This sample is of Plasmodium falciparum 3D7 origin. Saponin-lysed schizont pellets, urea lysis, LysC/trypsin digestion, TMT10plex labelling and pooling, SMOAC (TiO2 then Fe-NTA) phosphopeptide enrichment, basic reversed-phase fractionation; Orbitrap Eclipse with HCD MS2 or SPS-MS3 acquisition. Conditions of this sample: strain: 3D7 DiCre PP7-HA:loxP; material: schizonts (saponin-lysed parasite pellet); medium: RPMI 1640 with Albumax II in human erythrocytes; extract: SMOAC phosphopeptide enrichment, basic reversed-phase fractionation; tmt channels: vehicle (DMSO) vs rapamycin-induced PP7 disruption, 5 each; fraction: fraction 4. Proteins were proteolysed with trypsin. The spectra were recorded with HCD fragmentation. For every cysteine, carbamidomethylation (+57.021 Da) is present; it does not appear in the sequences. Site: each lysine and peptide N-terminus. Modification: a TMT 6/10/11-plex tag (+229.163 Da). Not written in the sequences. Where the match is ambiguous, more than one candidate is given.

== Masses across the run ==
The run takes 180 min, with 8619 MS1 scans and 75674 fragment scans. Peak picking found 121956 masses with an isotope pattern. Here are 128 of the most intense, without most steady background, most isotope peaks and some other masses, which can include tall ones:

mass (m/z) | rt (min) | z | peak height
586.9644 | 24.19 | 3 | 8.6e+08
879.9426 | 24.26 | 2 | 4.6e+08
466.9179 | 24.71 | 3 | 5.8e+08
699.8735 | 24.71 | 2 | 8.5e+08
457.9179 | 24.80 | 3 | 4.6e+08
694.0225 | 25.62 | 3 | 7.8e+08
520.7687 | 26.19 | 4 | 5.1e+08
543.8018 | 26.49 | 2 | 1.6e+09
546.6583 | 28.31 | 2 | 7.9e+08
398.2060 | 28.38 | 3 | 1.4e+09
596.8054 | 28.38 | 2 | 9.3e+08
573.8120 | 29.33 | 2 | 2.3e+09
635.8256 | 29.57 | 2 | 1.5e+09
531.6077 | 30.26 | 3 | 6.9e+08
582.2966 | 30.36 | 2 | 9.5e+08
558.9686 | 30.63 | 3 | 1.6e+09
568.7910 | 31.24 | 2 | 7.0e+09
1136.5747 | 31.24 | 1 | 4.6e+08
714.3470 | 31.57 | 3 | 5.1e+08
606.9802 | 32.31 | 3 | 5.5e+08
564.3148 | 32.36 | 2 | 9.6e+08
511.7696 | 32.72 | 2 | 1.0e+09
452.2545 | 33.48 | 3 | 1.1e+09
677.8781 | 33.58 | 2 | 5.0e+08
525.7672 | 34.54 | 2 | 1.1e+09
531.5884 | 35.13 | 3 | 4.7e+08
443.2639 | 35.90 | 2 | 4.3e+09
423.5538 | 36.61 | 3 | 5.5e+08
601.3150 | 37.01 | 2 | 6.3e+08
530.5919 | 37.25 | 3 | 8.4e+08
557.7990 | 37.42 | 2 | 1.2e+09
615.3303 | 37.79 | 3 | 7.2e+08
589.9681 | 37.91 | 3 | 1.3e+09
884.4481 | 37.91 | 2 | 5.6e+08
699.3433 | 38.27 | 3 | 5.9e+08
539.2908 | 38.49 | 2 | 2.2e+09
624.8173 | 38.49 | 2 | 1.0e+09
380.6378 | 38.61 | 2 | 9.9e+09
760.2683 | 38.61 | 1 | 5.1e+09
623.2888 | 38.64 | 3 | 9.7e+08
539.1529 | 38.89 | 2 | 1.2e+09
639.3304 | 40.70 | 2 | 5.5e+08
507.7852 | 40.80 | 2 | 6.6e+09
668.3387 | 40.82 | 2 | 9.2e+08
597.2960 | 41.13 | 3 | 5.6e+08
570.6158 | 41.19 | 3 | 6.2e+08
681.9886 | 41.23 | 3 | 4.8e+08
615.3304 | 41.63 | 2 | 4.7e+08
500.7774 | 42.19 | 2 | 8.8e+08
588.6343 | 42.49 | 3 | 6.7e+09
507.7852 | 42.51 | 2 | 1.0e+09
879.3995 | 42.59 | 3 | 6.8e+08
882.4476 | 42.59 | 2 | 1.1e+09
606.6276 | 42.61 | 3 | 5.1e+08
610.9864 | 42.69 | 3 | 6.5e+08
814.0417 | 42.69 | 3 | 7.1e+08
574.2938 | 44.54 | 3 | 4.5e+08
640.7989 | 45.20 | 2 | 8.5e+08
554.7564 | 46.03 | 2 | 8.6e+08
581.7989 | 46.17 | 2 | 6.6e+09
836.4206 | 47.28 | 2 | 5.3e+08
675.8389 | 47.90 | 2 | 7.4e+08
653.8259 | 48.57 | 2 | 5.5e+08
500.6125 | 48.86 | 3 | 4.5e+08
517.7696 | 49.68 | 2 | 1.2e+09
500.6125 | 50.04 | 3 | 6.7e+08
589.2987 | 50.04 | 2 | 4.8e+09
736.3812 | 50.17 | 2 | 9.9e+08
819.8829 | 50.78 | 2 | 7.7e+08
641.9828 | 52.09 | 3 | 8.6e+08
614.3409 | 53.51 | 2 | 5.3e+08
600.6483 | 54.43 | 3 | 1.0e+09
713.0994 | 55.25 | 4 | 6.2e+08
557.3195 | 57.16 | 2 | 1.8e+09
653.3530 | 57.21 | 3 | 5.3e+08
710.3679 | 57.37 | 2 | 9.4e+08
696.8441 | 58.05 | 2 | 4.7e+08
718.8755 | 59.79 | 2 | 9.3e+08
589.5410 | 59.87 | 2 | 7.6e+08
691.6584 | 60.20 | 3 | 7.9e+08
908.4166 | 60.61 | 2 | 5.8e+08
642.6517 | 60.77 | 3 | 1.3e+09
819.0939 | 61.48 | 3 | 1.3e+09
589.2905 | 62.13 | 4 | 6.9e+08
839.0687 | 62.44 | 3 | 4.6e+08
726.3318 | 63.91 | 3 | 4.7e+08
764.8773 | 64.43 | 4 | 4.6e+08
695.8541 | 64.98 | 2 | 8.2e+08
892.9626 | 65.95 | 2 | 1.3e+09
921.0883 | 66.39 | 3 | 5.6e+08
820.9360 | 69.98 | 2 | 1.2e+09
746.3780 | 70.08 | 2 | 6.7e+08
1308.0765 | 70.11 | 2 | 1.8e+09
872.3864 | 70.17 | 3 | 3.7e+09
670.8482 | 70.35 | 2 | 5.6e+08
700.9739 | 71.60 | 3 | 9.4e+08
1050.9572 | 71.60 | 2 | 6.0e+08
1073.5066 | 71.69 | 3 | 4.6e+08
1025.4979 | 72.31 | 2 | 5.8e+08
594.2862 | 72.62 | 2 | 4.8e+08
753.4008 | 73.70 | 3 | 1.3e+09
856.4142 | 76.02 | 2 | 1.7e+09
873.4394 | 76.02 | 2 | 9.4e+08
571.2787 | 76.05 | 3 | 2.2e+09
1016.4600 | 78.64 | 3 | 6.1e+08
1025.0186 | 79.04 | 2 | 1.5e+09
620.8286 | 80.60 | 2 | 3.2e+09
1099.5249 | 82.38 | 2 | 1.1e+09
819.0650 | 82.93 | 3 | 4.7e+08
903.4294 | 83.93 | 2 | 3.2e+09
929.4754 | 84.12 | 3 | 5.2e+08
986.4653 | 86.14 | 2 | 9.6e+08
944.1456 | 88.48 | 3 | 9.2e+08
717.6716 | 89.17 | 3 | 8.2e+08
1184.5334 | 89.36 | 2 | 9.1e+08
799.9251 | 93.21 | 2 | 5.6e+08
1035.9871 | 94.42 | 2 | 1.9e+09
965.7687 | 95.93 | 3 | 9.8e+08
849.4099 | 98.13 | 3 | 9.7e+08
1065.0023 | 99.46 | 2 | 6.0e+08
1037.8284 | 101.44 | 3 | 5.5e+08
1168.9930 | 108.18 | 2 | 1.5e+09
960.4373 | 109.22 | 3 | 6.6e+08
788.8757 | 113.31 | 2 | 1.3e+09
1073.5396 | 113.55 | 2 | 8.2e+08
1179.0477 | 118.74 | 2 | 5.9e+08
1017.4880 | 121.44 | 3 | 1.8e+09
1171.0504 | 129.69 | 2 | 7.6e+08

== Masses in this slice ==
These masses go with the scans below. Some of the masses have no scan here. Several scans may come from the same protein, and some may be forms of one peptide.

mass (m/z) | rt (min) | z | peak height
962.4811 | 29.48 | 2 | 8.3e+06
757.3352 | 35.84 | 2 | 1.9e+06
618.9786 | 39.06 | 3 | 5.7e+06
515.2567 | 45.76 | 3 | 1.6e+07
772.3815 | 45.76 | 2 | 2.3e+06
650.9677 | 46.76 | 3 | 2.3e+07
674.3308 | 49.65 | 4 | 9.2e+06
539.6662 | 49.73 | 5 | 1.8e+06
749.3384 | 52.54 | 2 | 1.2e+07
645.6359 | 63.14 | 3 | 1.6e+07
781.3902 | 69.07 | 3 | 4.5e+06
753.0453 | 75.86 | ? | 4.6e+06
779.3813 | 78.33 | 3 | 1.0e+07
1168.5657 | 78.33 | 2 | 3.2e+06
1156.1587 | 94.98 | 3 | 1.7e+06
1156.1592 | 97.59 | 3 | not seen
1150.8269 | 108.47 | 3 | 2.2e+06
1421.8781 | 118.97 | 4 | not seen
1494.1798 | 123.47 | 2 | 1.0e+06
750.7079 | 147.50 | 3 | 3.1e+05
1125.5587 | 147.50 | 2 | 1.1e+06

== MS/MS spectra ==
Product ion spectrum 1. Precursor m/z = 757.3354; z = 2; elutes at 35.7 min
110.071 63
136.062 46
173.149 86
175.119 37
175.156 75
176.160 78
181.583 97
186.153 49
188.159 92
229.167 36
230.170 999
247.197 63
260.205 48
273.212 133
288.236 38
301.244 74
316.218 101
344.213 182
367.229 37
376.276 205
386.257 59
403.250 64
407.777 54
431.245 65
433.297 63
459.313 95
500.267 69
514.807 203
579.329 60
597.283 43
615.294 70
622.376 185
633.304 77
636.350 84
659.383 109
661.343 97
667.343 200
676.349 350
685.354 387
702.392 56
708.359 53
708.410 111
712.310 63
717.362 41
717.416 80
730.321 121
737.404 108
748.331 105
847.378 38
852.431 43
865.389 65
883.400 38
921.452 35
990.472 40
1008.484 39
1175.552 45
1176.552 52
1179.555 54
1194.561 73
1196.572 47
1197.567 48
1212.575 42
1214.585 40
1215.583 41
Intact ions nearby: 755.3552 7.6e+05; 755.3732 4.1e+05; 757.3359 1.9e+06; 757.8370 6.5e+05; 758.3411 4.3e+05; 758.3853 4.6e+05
Interpreted peaks: y(1) +K (376.276), b(1) +N (344.213), b(2) +S (431.245), b(4) +SD (633.304), b(5) +D (748.331), y(2)-64 (459.313), b(3)-18 (500.267), b(4)-18 (615.294), b(5)-18 (730.321), a(1) (316.218), a(2) (403.250), intact tag (230.170)
Best hit: NSSDDY[Phospho]M[Oxidation]K (90%); alternatively NSS[Phospho]DDYM[Oxidation]K (5%)
The doubt is over which residue is modified.
Source protein: Major facilitator superfamily domain-containing protein, putative (PF3D7_1203400, Q8I611)

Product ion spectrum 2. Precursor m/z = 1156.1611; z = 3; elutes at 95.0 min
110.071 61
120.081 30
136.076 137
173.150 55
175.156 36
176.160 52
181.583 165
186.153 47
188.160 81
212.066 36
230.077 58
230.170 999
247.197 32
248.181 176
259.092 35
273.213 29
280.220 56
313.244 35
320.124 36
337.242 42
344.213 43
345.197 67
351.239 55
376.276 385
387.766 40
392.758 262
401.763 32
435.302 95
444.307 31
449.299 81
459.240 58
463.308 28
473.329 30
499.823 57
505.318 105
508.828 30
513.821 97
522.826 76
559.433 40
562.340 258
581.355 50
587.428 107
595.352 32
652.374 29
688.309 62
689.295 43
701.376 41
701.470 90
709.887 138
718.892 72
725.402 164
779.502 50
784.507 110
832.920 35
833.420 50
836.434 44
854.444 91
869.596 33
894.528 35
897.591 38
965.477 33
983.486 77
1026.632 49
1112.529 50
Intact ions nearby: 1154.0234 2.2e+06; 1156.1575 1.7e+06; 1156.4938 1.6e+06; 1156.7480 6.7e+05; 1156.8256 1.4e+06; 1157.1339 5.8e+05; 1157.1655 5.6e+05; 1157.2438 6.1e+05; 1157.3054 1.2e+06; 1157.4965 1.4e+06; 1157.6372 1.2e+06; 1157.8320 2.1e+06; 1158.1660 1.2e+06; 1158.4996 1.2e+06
Interpreted peaks: y(1) +K (376.276), y(2) +E (505.318), y(3) +G (562.340), y(4) +Y (725.402), y(5) +E (854.444), y(6) +E (983.486), y(7) +E (1112.529), b(1) +K (587.428), b(2) +N (701.470), b(2)^2 (351.239), y(5)-18 (836.434), y(6)-18 (965.477), b(3)-98 (784.507), b(3)-98^2 (392.758), b(4)-98 (897.591), b(4)-98^2 (449.299), b(5)-98 (1026.632), b(5)-98^2 (513.821), b(6)-98^2 (595.352), b(7)-98^2 (652.374), b(8)-98^2 (709.887), b(10)-98^2 (832.920), a(1) (559.433), int ND (230.077), int EE (259.092), Y immonium (136.076), intact tag (230.170), b(10)-98^2+i (833.420)
Best hit: KNT[Phospho]LEYNDMDM[Oxidation]DS[Phospho]YEEEYGEK (55%); alternatively KNT[Phospho]LEYNDMDM[Oxidation]DSY[Phospho]EEEYGEK (40%)
The doubt is over which residue is modified.
Source protein: Helicase-associated domain-containing protein (PF3D7_1475200, Q8IK86)

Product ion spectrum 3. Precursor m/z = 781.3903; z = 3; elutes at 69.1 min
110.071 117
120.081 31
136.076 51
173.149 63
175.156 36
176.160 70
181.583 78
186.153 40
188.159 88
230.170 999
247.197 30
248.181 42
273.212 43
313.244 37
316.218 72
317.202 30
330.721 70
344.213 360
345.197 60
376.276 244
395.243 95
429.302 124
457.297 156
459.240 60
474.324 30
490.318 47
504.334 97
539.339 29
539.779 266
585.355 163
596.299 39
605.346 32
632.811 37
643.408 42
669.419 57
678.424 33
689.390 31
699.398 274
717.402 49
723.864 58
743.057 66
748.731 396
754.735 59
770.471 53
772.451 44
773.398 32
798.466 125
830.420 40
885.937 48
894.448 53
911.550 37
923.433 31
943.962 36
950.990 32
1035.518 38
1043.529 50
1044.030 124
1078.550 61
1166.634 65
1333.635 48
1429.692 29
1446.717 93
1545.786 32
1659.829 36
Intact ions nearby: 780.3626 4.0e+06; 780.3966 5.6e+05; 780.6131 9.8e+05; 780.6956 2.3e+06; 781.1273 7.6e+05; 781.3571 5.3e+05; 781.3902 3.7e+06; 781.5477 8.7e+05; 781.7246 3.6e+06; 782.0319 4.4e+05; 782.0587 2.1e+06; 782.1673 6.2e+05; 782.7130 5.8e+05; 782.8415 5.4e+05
Interpreted peaks: y(1) +K (376.276), y(2) +Q (504.334), y(3)^2 +R (330.721), y(4)^2 +E (395.243), y(6)^2 +CE (539.779), y(8)^2 +AD (632.811), b(1) +N (344.213), b(2) +I (457.297), b(3) +Q (585.355), b(4) +N (699.398), b(5) +V (798.466), b(6) +L (911.550), b(7) +S[Phospho] (1078.550), y(3)-17 (643.408), y(4)-17 (772.451), y(9)-98 (1333.635), y(10)-98 (1446.717), y(10)-98^2 (723.864), y(11)-98 (1545.786), y(11)-98^2 (773.398), y(12)-98 (1659.829), y(12)-98^2 (830.420), y(13)-98^2 (894.448), y(14)-98^2 (950.990), b(9)-98 (1166.634), a(1) (316.218), a(2) (429.302), a(5) (770.471), parent-98^3 (748.731), intact tag (230.170)
Best hit: NIQNVLS[Phospho]ADCEERQK (99%)
Source protein: protein-serine/threonine phosphatase (PF3D7_1355700, Q8IDE5)

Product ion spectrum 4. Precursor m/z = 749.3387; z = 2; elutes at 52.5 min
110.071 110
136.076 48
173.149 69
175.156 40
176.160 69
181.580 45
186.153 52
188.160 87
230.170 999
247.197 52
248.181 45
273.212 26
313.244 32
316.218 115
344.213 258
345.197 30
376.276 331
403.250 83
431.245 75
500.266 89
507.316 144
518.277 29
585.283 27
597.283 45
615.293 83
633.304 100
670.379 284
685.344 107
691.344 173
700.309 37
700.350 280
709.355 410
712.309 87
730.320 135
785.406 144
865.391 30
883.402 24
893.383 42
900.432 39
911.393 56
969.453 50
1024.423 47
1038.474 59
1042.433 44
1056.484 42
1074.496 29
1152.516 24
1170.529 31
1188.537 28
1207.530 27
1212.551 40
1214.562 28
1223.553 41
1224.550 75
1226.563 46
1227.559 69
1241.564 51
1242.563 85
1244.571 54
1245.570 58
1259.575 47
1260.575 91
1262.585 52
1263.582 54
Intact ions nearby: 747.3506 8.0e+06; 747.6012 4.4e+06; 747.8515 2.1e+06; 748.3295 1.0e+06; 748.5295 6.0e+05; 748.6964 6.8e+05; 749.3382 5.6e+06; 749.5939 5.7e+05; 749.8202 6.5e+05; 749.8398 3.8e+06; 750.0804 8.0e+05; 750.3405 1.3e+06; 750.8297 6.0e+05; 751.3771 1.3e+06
Compared with scan 1, this peptide measures about 15.99 Da lighter. The peaks in common include scan 1's b(1), b(2) and y(1).
Interpreted peaks: y(1) +K (376.276), y(2) +M (507.316), y(3) +Y (670.379), y(4) +D (785.406), y(5) +D (900.432), b(1) +N (344.213), b(2) +S (431.245), y(5)-17 (883.402), y(6)-98 (969.453), y(7)-98 (1056.484), b(3)-98 (500.266), b(4)-98 (615.293), b(5)-98 (730.320), b(6)-98 (893.383), b(7)-98 (1024.423), a(1) (316.218), a(2) (403.250), parent-98^2 (700.350), Y immonium (136.076), intact tag (230.170)
Best hit: NSS[Phospho]DDYMK (98%)
Source protein: Major facilitator superfamily domain-containing protein, putative (PF3D7_1203400, Q8I611)

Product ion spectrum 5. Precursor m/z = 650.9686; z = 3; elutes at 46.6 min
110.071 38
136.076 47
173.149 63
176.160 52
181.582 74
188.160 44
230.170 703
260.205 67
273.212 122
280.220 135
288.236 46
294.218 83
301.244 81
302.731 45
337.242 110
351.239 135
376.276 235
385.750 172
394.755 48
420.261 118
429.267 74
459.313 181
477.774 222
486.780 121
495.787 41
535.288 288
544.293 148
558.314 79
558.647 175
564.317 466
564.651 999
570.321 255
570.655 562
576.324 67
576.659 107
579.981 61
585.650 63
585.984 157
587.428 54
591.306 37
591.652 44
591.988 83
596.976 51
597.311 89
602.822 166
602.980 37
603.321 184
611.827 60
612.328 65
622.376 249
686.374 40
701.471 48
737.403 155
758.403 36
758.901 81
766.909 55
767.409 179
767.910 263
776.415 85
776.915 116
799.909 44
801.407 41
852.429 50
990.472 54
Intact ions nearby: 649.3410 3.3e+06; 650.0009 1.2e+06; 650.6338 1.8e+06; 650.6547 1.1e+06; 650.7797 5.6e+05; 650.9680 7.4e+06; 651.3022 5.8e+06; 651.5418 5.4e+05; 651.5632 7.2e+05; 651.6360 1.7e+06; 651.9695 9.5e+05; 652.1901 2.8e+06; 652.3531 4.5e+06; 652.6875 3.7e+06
Interpreted peaks: y(1) +K (376.276), b(1) +K (587.428), b(1)^2 (294.218), b(2) +N (701.471), b(2)^2 (351.239), y(2)-64 (459.313), b(3)-98^2 (385.750), b(4)-98^2 (429.267), b(5)-98^2 (486.780), b(6)-98^2 (544.293), Y immonium (136.076), intact tag (230.170)
Best hit: KNS[Phospho]SDDY[Phospho]M[Oxidation]K (45%); alternatively KNSS[Phospho]DDY[Phospho]M[Oxidation]K (40%); alternatively another sequence or form (15%)
The doubt is over which residue is modified.
Source protein: Major facilitator superfamily domain-containing protein, putative (PF3D7_1203400, Q8I611)

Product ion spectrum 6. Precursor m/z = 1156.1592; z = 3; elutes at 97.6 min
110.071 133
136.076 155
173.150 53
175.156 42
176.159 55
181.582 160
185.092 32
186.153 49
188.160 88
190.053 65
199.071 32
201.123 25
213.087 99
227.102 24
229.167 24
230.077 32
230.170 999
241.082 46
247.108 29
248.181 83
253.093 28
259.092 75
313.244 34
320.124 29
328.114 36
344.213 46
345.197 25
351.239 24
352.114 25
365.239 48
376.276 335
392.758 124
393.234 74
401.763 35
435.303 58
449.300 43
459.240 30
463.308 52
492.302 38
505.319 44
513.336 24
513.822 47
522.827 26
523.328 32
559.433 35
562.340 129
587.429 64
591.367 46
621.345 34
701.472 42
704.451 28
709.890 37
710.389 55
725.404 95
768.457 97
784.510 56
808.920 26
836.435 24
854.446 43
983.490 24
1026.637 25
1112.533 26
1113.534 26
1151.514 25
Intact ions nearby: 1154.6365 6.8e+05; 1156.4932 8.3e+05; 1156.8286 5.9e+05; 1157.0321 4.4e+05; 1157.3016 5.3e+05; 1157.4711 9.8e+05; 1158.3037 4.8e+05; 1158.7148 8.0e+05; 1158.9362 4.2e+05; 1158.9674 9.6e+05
Interpreted peaks: y(1) +K (376.276), y(2) +E (505.319), y(3) +G (562.340), y(4) +Y (725.404), y(5) +E (854.446), y(6) +E (983.490), y(7) +E (1112.533), b(1) +K (587.429), b(2) +N (701.472), b(2)^2 (351.239), y(5)-18 (836.435), b(3)-98 (784.510), b(3)-98^2 (392.758), b(4)-98^2 (449.300), b(5)-98 (1026.637), b(5)-98^2 (513.822), b(8)-98^2 (709.890), a(1) (559.433), Y immonium (136.076), intact tag (230.170), b(8)-98^2+i (710.389), y(7)+i (1113.534)
Best hit: KNT[Phospho]LEYNDM[Oxidation]DMDS[Phospho]YEEEYGEK (60%); alternatively KNT[Phospho]LEYNDM[Oxidation]DMDSY[Phospho]EEEYGEK (35%)
The doubt is over which residue is modified.
Source protein: Helicase-associated domain-containing protein (PF3D7_1475200, Q8IK86)

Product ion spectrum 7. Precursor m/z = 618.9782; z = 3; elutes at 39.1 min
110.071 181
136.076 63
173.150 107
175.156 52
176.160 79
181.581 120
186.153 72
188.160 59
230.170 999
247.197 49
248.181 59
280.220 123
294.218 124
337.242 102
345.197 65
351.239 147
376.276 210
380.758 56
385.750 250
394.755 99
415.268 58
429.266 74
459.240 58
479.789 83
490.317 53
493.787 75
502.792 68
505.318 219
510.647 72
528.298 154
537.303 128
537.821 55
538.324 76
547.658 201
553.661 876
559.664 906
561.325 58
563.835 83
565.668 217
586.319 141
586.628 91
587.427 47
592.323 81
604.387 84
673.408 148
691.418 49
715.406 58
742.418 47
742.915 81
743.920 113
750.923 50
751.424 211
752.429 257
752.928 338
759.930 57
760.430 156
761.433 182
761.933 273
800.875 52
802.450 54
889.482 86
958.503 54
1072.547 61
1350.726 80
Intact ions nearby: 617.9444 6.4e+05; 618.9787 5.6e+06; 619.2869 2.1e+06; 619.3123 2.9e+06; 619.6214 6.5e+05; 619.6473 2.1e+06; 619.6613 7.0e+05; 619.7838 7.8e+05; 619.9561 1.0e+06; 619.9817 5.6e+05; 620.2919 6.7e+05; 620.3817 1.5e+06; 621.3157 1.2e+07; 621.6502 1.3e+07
Interpreted peaks: y(1) +K (376.276), b(1) +K (587.427), b(1)^2 (294.218), b(2)^2 +N (351.239), b(3)-98^2 (385.750), b(4)-98^2 (429.266), parent-98^3 (586.319), Y immonium (136.076), intact tag (230.170)
Best hit: KNS[Phospho]SDDYMK (30%); alternatively KNSS[Phospho]DDYMK (30%); alternatively KNSSDDY[Phospho]MK (20%); alternatively another sequence or form (20%)
The doubt is over which residue is modified.
Source protein: Major facilitator superfamily domain-containing protein, putative (PF3D7_1203400, Q8I611)

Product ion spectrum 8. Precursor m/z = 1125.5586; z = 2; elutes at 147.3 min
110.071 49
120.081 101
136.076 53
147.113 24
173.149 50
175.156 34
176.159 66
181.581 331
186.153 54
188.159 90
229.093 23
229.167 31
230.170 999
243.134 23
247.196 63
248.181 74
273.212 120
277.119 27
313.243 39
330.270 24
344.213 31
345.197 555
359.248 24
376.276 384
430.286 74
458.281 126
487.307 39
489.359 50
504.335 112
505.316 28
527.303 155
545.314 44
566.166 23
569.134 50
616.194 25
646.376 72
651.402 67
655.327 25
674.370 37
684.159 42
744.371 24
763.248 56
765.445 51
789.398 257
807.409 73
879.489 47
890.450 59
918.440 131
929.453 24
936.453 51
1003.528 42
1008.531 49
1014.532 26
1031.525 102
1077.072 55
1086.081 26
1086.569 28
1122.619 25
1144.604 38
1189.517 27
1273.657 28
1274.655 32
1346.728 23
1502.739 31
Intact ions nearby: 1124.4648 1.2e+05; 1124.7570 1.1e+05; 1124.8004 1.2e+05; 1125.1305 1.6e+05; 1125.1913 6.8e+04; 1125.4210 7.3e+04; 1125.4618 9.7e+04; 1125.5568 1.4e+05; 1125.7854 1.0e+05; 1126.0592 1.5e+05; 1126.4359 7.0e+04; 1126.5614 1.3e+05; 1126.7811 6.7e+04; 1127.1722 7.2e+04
Interpreted peaks: y(1) +K (376.276), y(2) +Q (504.335), y(3) +F (651.402), y(4) +N (765.445), y(5) +N (879.489), y(6) +E (1008.531), b(1) +D (345.197), b(2) +L (458.281), y(1)-17 (359.248), y(2)-17 (487.307), b(3)-98 (527.303), b(4)-98 (674.370), b(5)-98 (789.398), b(6)-98 (918.440), b(7)-98 (1031.525), b(8)-98 (1144.604), b(9)-98 (1273.657), a(2) (430.286), int NN (229.093), int EL (243.134), F immonium (120.081), intact tag (230.170), b(9)-98+i (1274.655)
Best hit: DLS[Phospho]FDELLENNFQK (99%)
Source protein: Major facilitator superfamily domain-containing protein, putative (PF3D7_1203400, Q8I611)

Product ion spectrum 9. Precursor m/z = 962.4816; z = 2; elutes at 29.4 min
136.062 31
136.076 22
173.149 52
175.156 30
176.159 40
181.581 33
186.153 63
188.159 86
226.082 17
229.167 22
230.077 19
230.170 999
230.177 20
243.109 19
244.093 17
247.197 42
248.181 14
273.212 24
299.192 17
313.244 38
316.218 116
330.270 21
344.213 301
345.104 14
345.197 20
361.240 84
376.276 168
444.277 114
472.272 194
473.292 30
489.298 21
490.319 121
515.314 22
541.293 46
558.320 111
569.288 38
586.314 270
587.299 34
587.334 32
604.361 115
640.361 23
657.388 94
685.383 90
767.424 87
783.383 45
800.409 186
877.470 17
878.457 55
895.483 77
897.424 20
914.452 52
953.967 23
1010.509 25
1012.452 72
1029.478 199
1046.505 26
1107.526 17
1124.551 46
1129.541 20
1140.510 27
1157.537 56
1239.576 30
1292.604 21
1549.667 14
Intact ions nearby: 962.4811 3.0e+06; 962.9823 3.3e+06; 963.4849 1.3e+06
Interpreted peaks: y(1) +K (376.276), y(2) +N (490.319), y(3) +N (604.361), y(4) +Y (767.424), y(5) +Q (895.483), y(6) +D (1010.509), y(7) +N (1124.551), y(8) +D (1239.576), b(1) +N (344.213), b(2) +Q (472.272), b(3) +N (586.314), b(4) +V (685.383), b(5) +D (800.409), b(6) +N (914.452), b(7) +D (1029.478), b(8) +Q (1157.537), y(2)-17 (473.292), y(3)-17 (587.334), y(5)-17 (878.457), y(7)-17 (1107.526), b(3)-17 (569.288), b(5)-17 (783.383), b(6)-17 (897.424), b(7)-17 (1012.452), b(8)-17 (1140.510), a(1) (316.218), a(2) (444.277), a(3) (558.320), a(4) (657.388), a(8) (1129.541), parent-17^2 (953.967), int DN (230.077), int QN (243.109), int DQ (244.093), int DND (345.104), Y immonium (136.076), intact tag (230.170)
Best hit: NQNVDNDQYNNK (99%)
Source protein: protein-serine/threonine phosphatase (PF3D7_1355700, Q8IDE5)

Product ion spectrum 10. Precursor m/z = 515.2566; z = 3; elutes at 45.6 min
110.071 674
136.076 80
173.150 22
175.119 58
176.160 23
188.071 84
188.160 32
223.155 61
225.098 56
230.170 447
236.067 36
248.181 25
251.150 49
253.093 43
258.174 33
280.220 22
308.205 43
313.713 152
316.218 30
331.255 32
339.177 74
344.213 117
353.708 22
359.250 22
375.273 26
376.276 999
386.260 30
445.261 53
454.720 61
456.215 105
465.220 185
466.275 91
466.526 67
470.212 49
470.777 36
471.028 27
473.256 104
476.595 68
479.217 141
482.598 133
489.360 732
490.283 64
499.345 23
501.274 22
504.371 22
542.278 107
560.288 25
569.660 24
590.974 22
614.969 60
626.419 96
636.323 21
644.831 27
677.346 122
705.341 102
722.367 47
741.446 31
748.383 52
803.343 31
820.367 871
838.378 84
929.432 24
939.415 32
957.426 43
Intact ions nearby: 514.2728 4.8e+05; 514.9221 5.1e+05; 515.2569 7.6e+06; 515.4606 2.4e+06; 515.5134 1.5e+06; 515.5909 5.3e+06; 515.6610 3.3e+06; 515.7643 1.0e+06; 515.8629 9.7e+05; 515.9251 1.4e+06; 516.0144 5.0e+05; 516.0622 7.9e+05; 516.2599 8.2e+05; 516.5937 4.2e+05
Interpreted peaks: y(1) +K (376.276), y(2) +L (489.360), y(3) +H (626.419), y(3)^2 (313.713), y(4) +D (741.446), b(1) +N (344.213), b(2) +E (473.256), y(1)-17 (359.250), b(3)-98 (542.278), b(4)-98 (705.341), b(5)-98 (820.367), b(6)-98 (957.426), b(6)-98^2 (479.217), a(1) (316.218), a(2) (445.261), parent-98^3 (482.598), int HL-28 (223.155), int DH-28 (225.098), int HL (251.150), int DH (253.093), H immonium (110.071), Y immonium (136.076), intact tag (230.170)
Best hit: NES[Phospho]YDHLK (99%)
Source protein: Helicase-associated domain-containing protein (PF3D7_1475200, Q8IK86)

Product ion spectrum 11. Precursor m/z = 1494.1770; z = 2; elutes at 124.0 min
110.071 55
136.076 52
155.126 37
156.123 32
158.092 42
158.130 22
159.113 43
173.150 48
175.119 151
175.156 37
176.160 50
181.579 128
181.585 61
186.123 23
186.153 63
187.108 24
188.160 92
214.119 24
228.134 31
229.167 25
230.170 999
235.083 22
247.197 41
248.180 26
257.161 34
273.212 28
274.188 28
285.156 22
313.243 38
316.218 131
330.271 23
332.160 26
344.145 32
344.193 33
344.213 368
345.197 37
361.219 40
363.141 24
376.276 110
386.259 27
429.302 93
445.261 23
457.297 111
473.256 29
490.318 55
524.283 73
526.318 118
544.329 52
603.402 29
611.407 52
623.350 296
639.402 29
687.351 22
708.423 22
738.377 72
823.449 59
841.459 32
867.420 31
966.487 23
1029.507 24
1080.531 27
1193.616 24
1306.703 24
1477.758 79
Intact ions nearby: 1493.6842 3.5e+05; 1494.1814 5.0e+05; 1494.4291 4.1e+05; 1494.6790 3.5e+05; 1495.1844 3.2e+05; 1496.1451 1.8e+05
Interpreted peaks: none
Best hit: no peptide assigned

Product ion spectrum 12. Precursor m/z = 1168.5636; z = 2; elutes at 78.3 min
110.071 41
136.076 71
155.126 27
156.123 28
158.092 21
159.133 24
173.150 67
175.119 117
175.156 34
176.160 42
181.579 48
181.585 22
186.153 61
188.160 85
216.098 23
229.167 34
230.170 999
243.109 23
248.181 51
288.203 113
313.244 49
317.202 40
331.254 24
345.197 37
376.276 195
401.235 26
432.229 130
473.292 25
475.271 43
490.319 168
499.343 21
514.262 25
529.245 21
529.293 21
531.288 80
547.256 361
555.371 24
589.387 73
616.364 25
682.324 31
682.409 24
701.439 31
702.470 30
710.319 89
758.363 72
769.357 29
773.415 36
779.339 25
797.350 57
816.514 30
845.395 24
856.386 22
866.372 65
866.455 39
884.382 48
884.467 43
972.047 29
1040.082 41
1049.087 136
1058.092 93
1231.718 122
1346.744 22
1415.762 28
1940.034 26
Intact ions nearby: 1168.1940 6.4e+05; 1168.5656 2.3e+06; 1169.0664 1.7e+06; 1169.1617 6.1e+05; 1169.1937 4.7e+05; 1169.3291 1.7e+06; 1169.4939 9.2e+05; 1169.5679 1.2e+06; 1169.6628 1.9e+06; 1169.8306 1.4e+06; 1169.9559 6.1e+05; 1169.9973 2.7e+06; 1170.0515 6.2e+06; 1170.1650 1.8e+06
Interpreted peaks: y(1) +K (376.276), y(2) +N (490.319), y(3) +V (589.387), y(4) +L (702.470), y(5) +N (816.514), b(1) +S (317.202), b(2) +D (432.229), b(3) +D (547.256), b(4) +Y (710.319), b(5) +S (797.350), b(6) +S (884.382), y(2)-17 (473.292), b(3)-18 (529.245), b(5)-18 (779.339), b(6)-18 (866.372), a(4) (682.324), a(5) (769.357), a(6) (856.386), Y immonium (136.076), intact tag (230.170)
Best hit: SDDYSSLS[Phospho]NNQNLVNK (95%); alternatively SDDYSS[Phospho]LSNNQNLVNK (5%)
The doubt is over which residue is modified.
Source protein: protein-serine/threonine phosphatase (PF3D7_1355700, Q8IDE5)

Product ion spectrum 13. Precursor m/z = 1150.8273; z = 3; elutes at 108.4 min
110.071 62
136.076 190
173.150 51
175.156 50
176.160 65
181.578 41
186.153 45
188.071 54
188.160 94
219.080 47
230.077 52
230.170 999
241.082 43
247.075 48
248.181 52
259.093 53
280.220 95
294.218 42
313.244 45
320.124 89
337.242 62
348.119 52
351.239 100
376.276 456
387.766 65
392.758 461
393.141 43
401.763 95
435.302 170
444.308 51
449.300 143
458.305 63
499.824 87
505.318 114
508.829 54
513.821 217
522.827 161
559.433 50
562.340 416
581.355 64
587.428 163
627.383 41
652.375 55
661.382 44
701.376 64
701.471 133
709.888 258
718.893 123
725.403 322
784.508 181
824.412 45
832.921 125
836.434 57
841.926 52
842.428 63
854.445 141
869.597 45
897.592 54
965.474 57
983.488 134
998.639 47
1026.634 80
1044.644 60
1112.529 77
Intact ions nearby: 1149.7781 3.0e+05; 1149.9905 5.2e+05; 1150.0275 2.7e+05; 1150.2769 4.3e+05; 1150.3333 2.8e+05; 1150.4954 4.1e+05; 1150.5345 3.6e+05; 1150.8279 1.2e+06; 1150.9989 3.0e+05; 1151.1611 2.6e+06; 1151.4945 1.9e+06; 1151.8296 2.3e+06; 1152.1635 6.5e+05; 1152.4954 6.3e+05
Interpreted peaks: y(1) +K (376.276), y(2) +E (505.318), y(3) +G (562.340), y(4) +Y (725.403), y(5) +E (854.445), y(6) +E (983.488), y(7) +E (1112.529), b(1) +K (587.428), b(1)^2 (294.218), b(2) +N (701.471), b(2)^2 (351.239), y(5)-18 (836.434), y(6)-18 (965.474), b(3)-98 (784.508), b(3)-98^2 (392.758), b(4)-98 (897.592), b(4)-98^2 (449.300), b(5)-98 (1026.634), b(5)-98^2 (513.821), b(7)-98^2 (652.375), b(8)-98^2 (709.888), b(10)-98^2 (832.921), a(1) (559.433), int DM-28 (219.080), int ND (230.077), int EE-18 (241.082), int DM (247.075), int EE (259.093), int YND (393.141), Y immonium (136.076), intact tag (230.170)
Best hit: KNT[Phospho]LEYNDMDMDSY[Phospho]EEEYGEK (55%); alternatively KNT[Phospho]LEYNDMDMDS[Phospho]YEEEYGEK (35%); alternatively KNTLEYNDMDMDS[Phospho]Y[Phospho]EEEYGEK (10%)
The doubt is over which residue is modified.
Source protein: Helicase-associated domain-containing protein (PF3D7_1475200, Q8IK86)

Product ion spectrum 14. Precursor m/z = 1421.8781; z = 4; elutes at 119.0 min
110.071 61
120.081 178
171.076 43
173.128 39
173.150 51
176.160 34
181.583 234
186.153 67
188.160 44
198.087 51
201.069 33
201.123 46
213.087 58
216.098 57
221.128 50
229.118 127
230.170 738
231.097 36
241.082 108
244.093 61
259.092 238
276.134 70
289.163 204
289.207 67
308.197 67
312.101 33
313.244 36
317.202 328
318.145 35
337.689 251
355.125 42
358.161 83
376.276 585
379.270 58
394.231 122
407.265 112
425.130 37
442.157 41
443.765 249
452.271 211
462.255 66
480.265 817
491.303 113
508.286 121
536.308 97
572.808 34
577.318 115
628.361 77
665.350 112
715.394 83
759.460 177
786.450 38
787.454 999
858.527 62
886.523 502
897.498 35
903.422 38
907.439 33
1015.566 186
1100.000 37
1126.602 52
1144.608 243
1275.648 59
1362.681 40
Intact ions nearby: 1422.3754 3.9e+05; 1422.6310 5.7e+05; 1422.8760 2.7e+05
Interpreted peaks: none
Best hit: none found

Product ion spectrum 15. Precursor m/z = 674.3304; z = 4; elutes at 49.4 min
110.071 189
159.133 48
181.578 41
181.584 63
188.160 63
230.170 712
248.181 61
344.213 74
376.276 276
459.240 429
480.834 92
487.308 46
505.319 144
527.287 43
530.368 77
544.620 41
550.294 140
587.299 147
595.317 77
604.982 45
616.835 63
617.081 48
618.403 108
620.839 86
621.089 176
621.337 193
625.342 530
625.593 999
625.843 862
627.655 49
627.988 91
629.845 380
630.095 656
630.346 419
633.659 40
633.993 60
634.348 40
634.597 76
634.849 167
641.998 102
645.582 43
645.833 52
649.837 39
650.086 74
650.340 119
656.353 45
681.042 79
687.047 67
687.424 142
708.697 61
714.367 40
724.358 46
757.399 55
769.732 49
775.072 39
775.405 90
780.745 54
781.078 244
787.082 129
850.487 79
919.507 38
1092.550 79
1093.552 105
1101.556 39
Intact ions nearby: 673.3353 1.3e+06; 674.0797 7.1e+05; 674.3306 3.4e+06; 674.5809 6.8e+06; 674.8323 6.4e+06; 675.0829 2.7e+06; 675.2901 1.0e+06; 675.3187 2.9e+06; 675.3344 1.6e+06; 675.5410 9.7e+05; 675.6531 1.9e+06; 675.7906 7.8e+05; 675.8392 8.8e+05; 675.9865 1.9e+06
Interpreted peaks: y(1) +K (376.276), y(2) +E (505.319), y(3) +L (618.403), b(1) +N (344.213), b(2) +D (459.240), b(3) +Q (587.299), b(4) +H (724.358), b(9)^3 (527.287), y(2)-18 (487.308), y(4)-98 (687.424), y(5)-98 (850.487), parent-98^4 (649.837), H immonium (110.071), intact tag (230.170), parent-98^4+i (650.086), parent-98^4+2i (650.340)
Best hit: NDQHNNRKNS[Phospho]YS[Phospho]LEK (95%)
Source protein: Helicase-associated domain-containing protein (PF3D7_1475200, Q8IK86)

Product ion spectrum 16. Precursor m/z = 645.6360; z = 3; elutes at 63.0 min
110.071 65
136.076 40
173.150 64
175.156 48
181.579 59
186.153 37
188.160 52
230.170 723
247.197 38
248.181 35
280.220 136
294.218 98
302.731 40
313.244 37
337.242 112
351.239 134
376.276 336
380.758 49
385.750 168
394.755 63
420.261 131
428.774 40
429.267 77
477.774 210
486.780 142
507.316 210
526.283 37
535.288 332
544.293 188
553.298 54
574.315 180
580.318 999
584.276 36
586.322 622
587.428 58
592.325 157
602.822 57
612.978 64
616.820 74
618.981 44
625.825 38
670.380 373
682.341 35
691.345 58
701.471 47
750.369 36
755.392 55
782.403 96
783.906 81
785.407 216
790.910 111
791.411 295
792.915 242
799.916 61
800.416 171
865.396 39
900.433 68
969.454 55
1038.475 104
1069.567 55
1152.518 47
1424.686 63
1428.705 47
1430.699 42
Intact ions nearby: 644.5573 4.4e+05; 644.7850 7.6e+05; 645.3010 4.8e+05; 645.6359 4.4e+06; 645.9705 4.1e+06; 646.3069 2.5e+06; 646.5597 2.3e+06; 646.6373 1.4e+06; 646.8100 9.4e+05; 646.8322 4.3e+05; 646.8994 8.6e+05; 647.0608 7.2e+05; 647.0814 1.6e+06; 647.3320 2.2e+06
Compared with scan 4, the neutral mass is about 437.22 Da heavier. The peaks in common include that scan's y(1), y(2), y(3), y(4) and y(5).
Interpreted peaks: y(1) +K (376.276), y(2) +M (507.316), y(3) +Y (670.380), y(4) +D (785.407), y(5) +D (900.433), b(1) +K (587.428), b(1)^2 (294.218), b(2) +N (701.471), b(2)^2 (351.239), y(6)-98 (969.454), b(3)-98^2 (385.750), b(6)-98^2 (584.276), parent-98^3 (612.978), Y immonium (136.076), intact tag (230.170)
Best hit: KNS[Phospho]S[Phospho]DDYMK (99%)
Source protein: Major facilitator superfamily domain-containing protein, putative (PF3D7_1203400, Q8I611)

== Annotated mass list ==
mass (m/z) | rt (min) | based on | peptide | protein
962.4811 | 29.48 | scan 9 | NQNVDNDQYNNK | protein-serine/threonine phosphatase (Q8IDE5)
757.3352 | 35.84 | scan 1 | NSSDDY[Phospho]M[Oxidation]K (site uncertain) | Major facilitator superfamily domain-containing protein, putative (Q8I611)
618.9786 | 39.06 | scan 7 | KNS[Phospho]SDDYMK (site uncertain) | Major facilitator superfamily domain-containing protein, putative (Q8I611)
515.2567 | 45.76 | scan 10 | NES[Phospho]YDHLK | Helicase-associated domain-containing protein (Q8IK86)
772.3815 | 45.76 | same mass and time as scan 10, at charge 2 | NES[Phospho]YDHLK | Helicase-associated domain-containing protein (Q8IK86)
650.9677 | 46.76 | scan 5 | KNS[Phospho]SDDY[Phospho]M[Oxidation]K (site uncertain) | Major facilitator superfamily domain-containing protein, putative (Q8I611)
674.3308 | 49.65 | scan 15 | NDQHNNRKNS[Phospho]YS[Phospho]LEK | Helicase-associated domain-containing protein (Q8IK86)
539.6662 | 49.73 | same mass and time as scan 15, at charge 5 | NDQHNNRKNS[Phospho]YS[Phospho]LEK | Helicase-associated domain-containing protein (Q8IK86)
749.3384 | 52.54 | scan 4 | NSS[Phospho]DDYMK | Major facilitator superfamily domain-containing protein, putative (Q8I611)
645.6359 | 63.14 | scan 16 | KNS[Phospho]S[Phospho]DDYMK | Major facilitator superfamily domain-containing protein, putative (Q8I611)
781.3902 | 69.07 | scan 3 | NIQNVLS[Phospho]ADCEERQK | protein-serine/threonine phosphatase (Q8IDE5)
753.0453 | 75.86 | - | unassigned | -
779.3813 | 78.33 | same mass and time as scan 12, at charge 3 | SDDYSSLS[Phospho]NNQNLVNK (site uncertain) | protein-serine/threonine phosphatase (Q8IDE5)
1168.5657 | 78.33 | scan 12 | SDDYSSLS[Phospho]NNQNLVNK (site uncertain) | protein-serine/threonine phosphatase (Q8IDE5)
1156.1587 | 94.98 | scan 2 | KNT[Phospho]LEYNDMDM[Oxidation]DS[Phospho]YEEEYGEK (site uncertain) | Helicase-associated domain-containing protein (Q8IK86)
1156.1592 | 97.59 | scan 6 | KNT[Phospho]LEYNDM[Oxidation]DMDS[Phospho]YEEEYGEK (site uncertain) | Helicase-associated domain-containing protein (Q8IK86)
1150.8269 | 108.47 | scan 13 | KNT[Phospho]LEYNDMDMDSY[Phospho]EEEYGEK (site uncertain) | Helicase-associated domain-containing protein (Q8IK86)
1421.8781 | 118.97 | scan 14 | unassigned | -
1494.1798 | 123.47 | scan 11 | unassigned | -
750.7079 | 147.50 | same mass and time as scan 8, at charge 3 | DLS[Phospho]FDELLENNFQK | Major facilitator superfamily domain-containing protein, putative (Q8I611)
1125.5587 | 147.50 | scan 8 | DLS[Phospho]FDELLENNFQK | Major facilitator superfamily domain-containing protein, putative (Q8I611)

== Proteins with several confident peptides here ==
- Scans 1, 4, 5, 7, 8 and 16: 3 peptides of Major facilitator superfamily domain-containing protein, putative (PF3D7_1203400, Q8I611). These scans cover residues 918-940 of its 1250 residues.
- Scans 2, 6, 10, 13 and 15: 3 peptides of Helicase-associated domain-containing protein (PF3D7_1475200, Q8IK86). These scans cover residues 306-313 and 326-361 of its 961 residues.
- Scans 3, 9 and 12: 3 peptides of protein-serine/threonine phosphatase (PF3D7_1355700, Q8IDE5). These scans cover residues 222-237, 651-662 and 1080-1094 of its 1288 residues.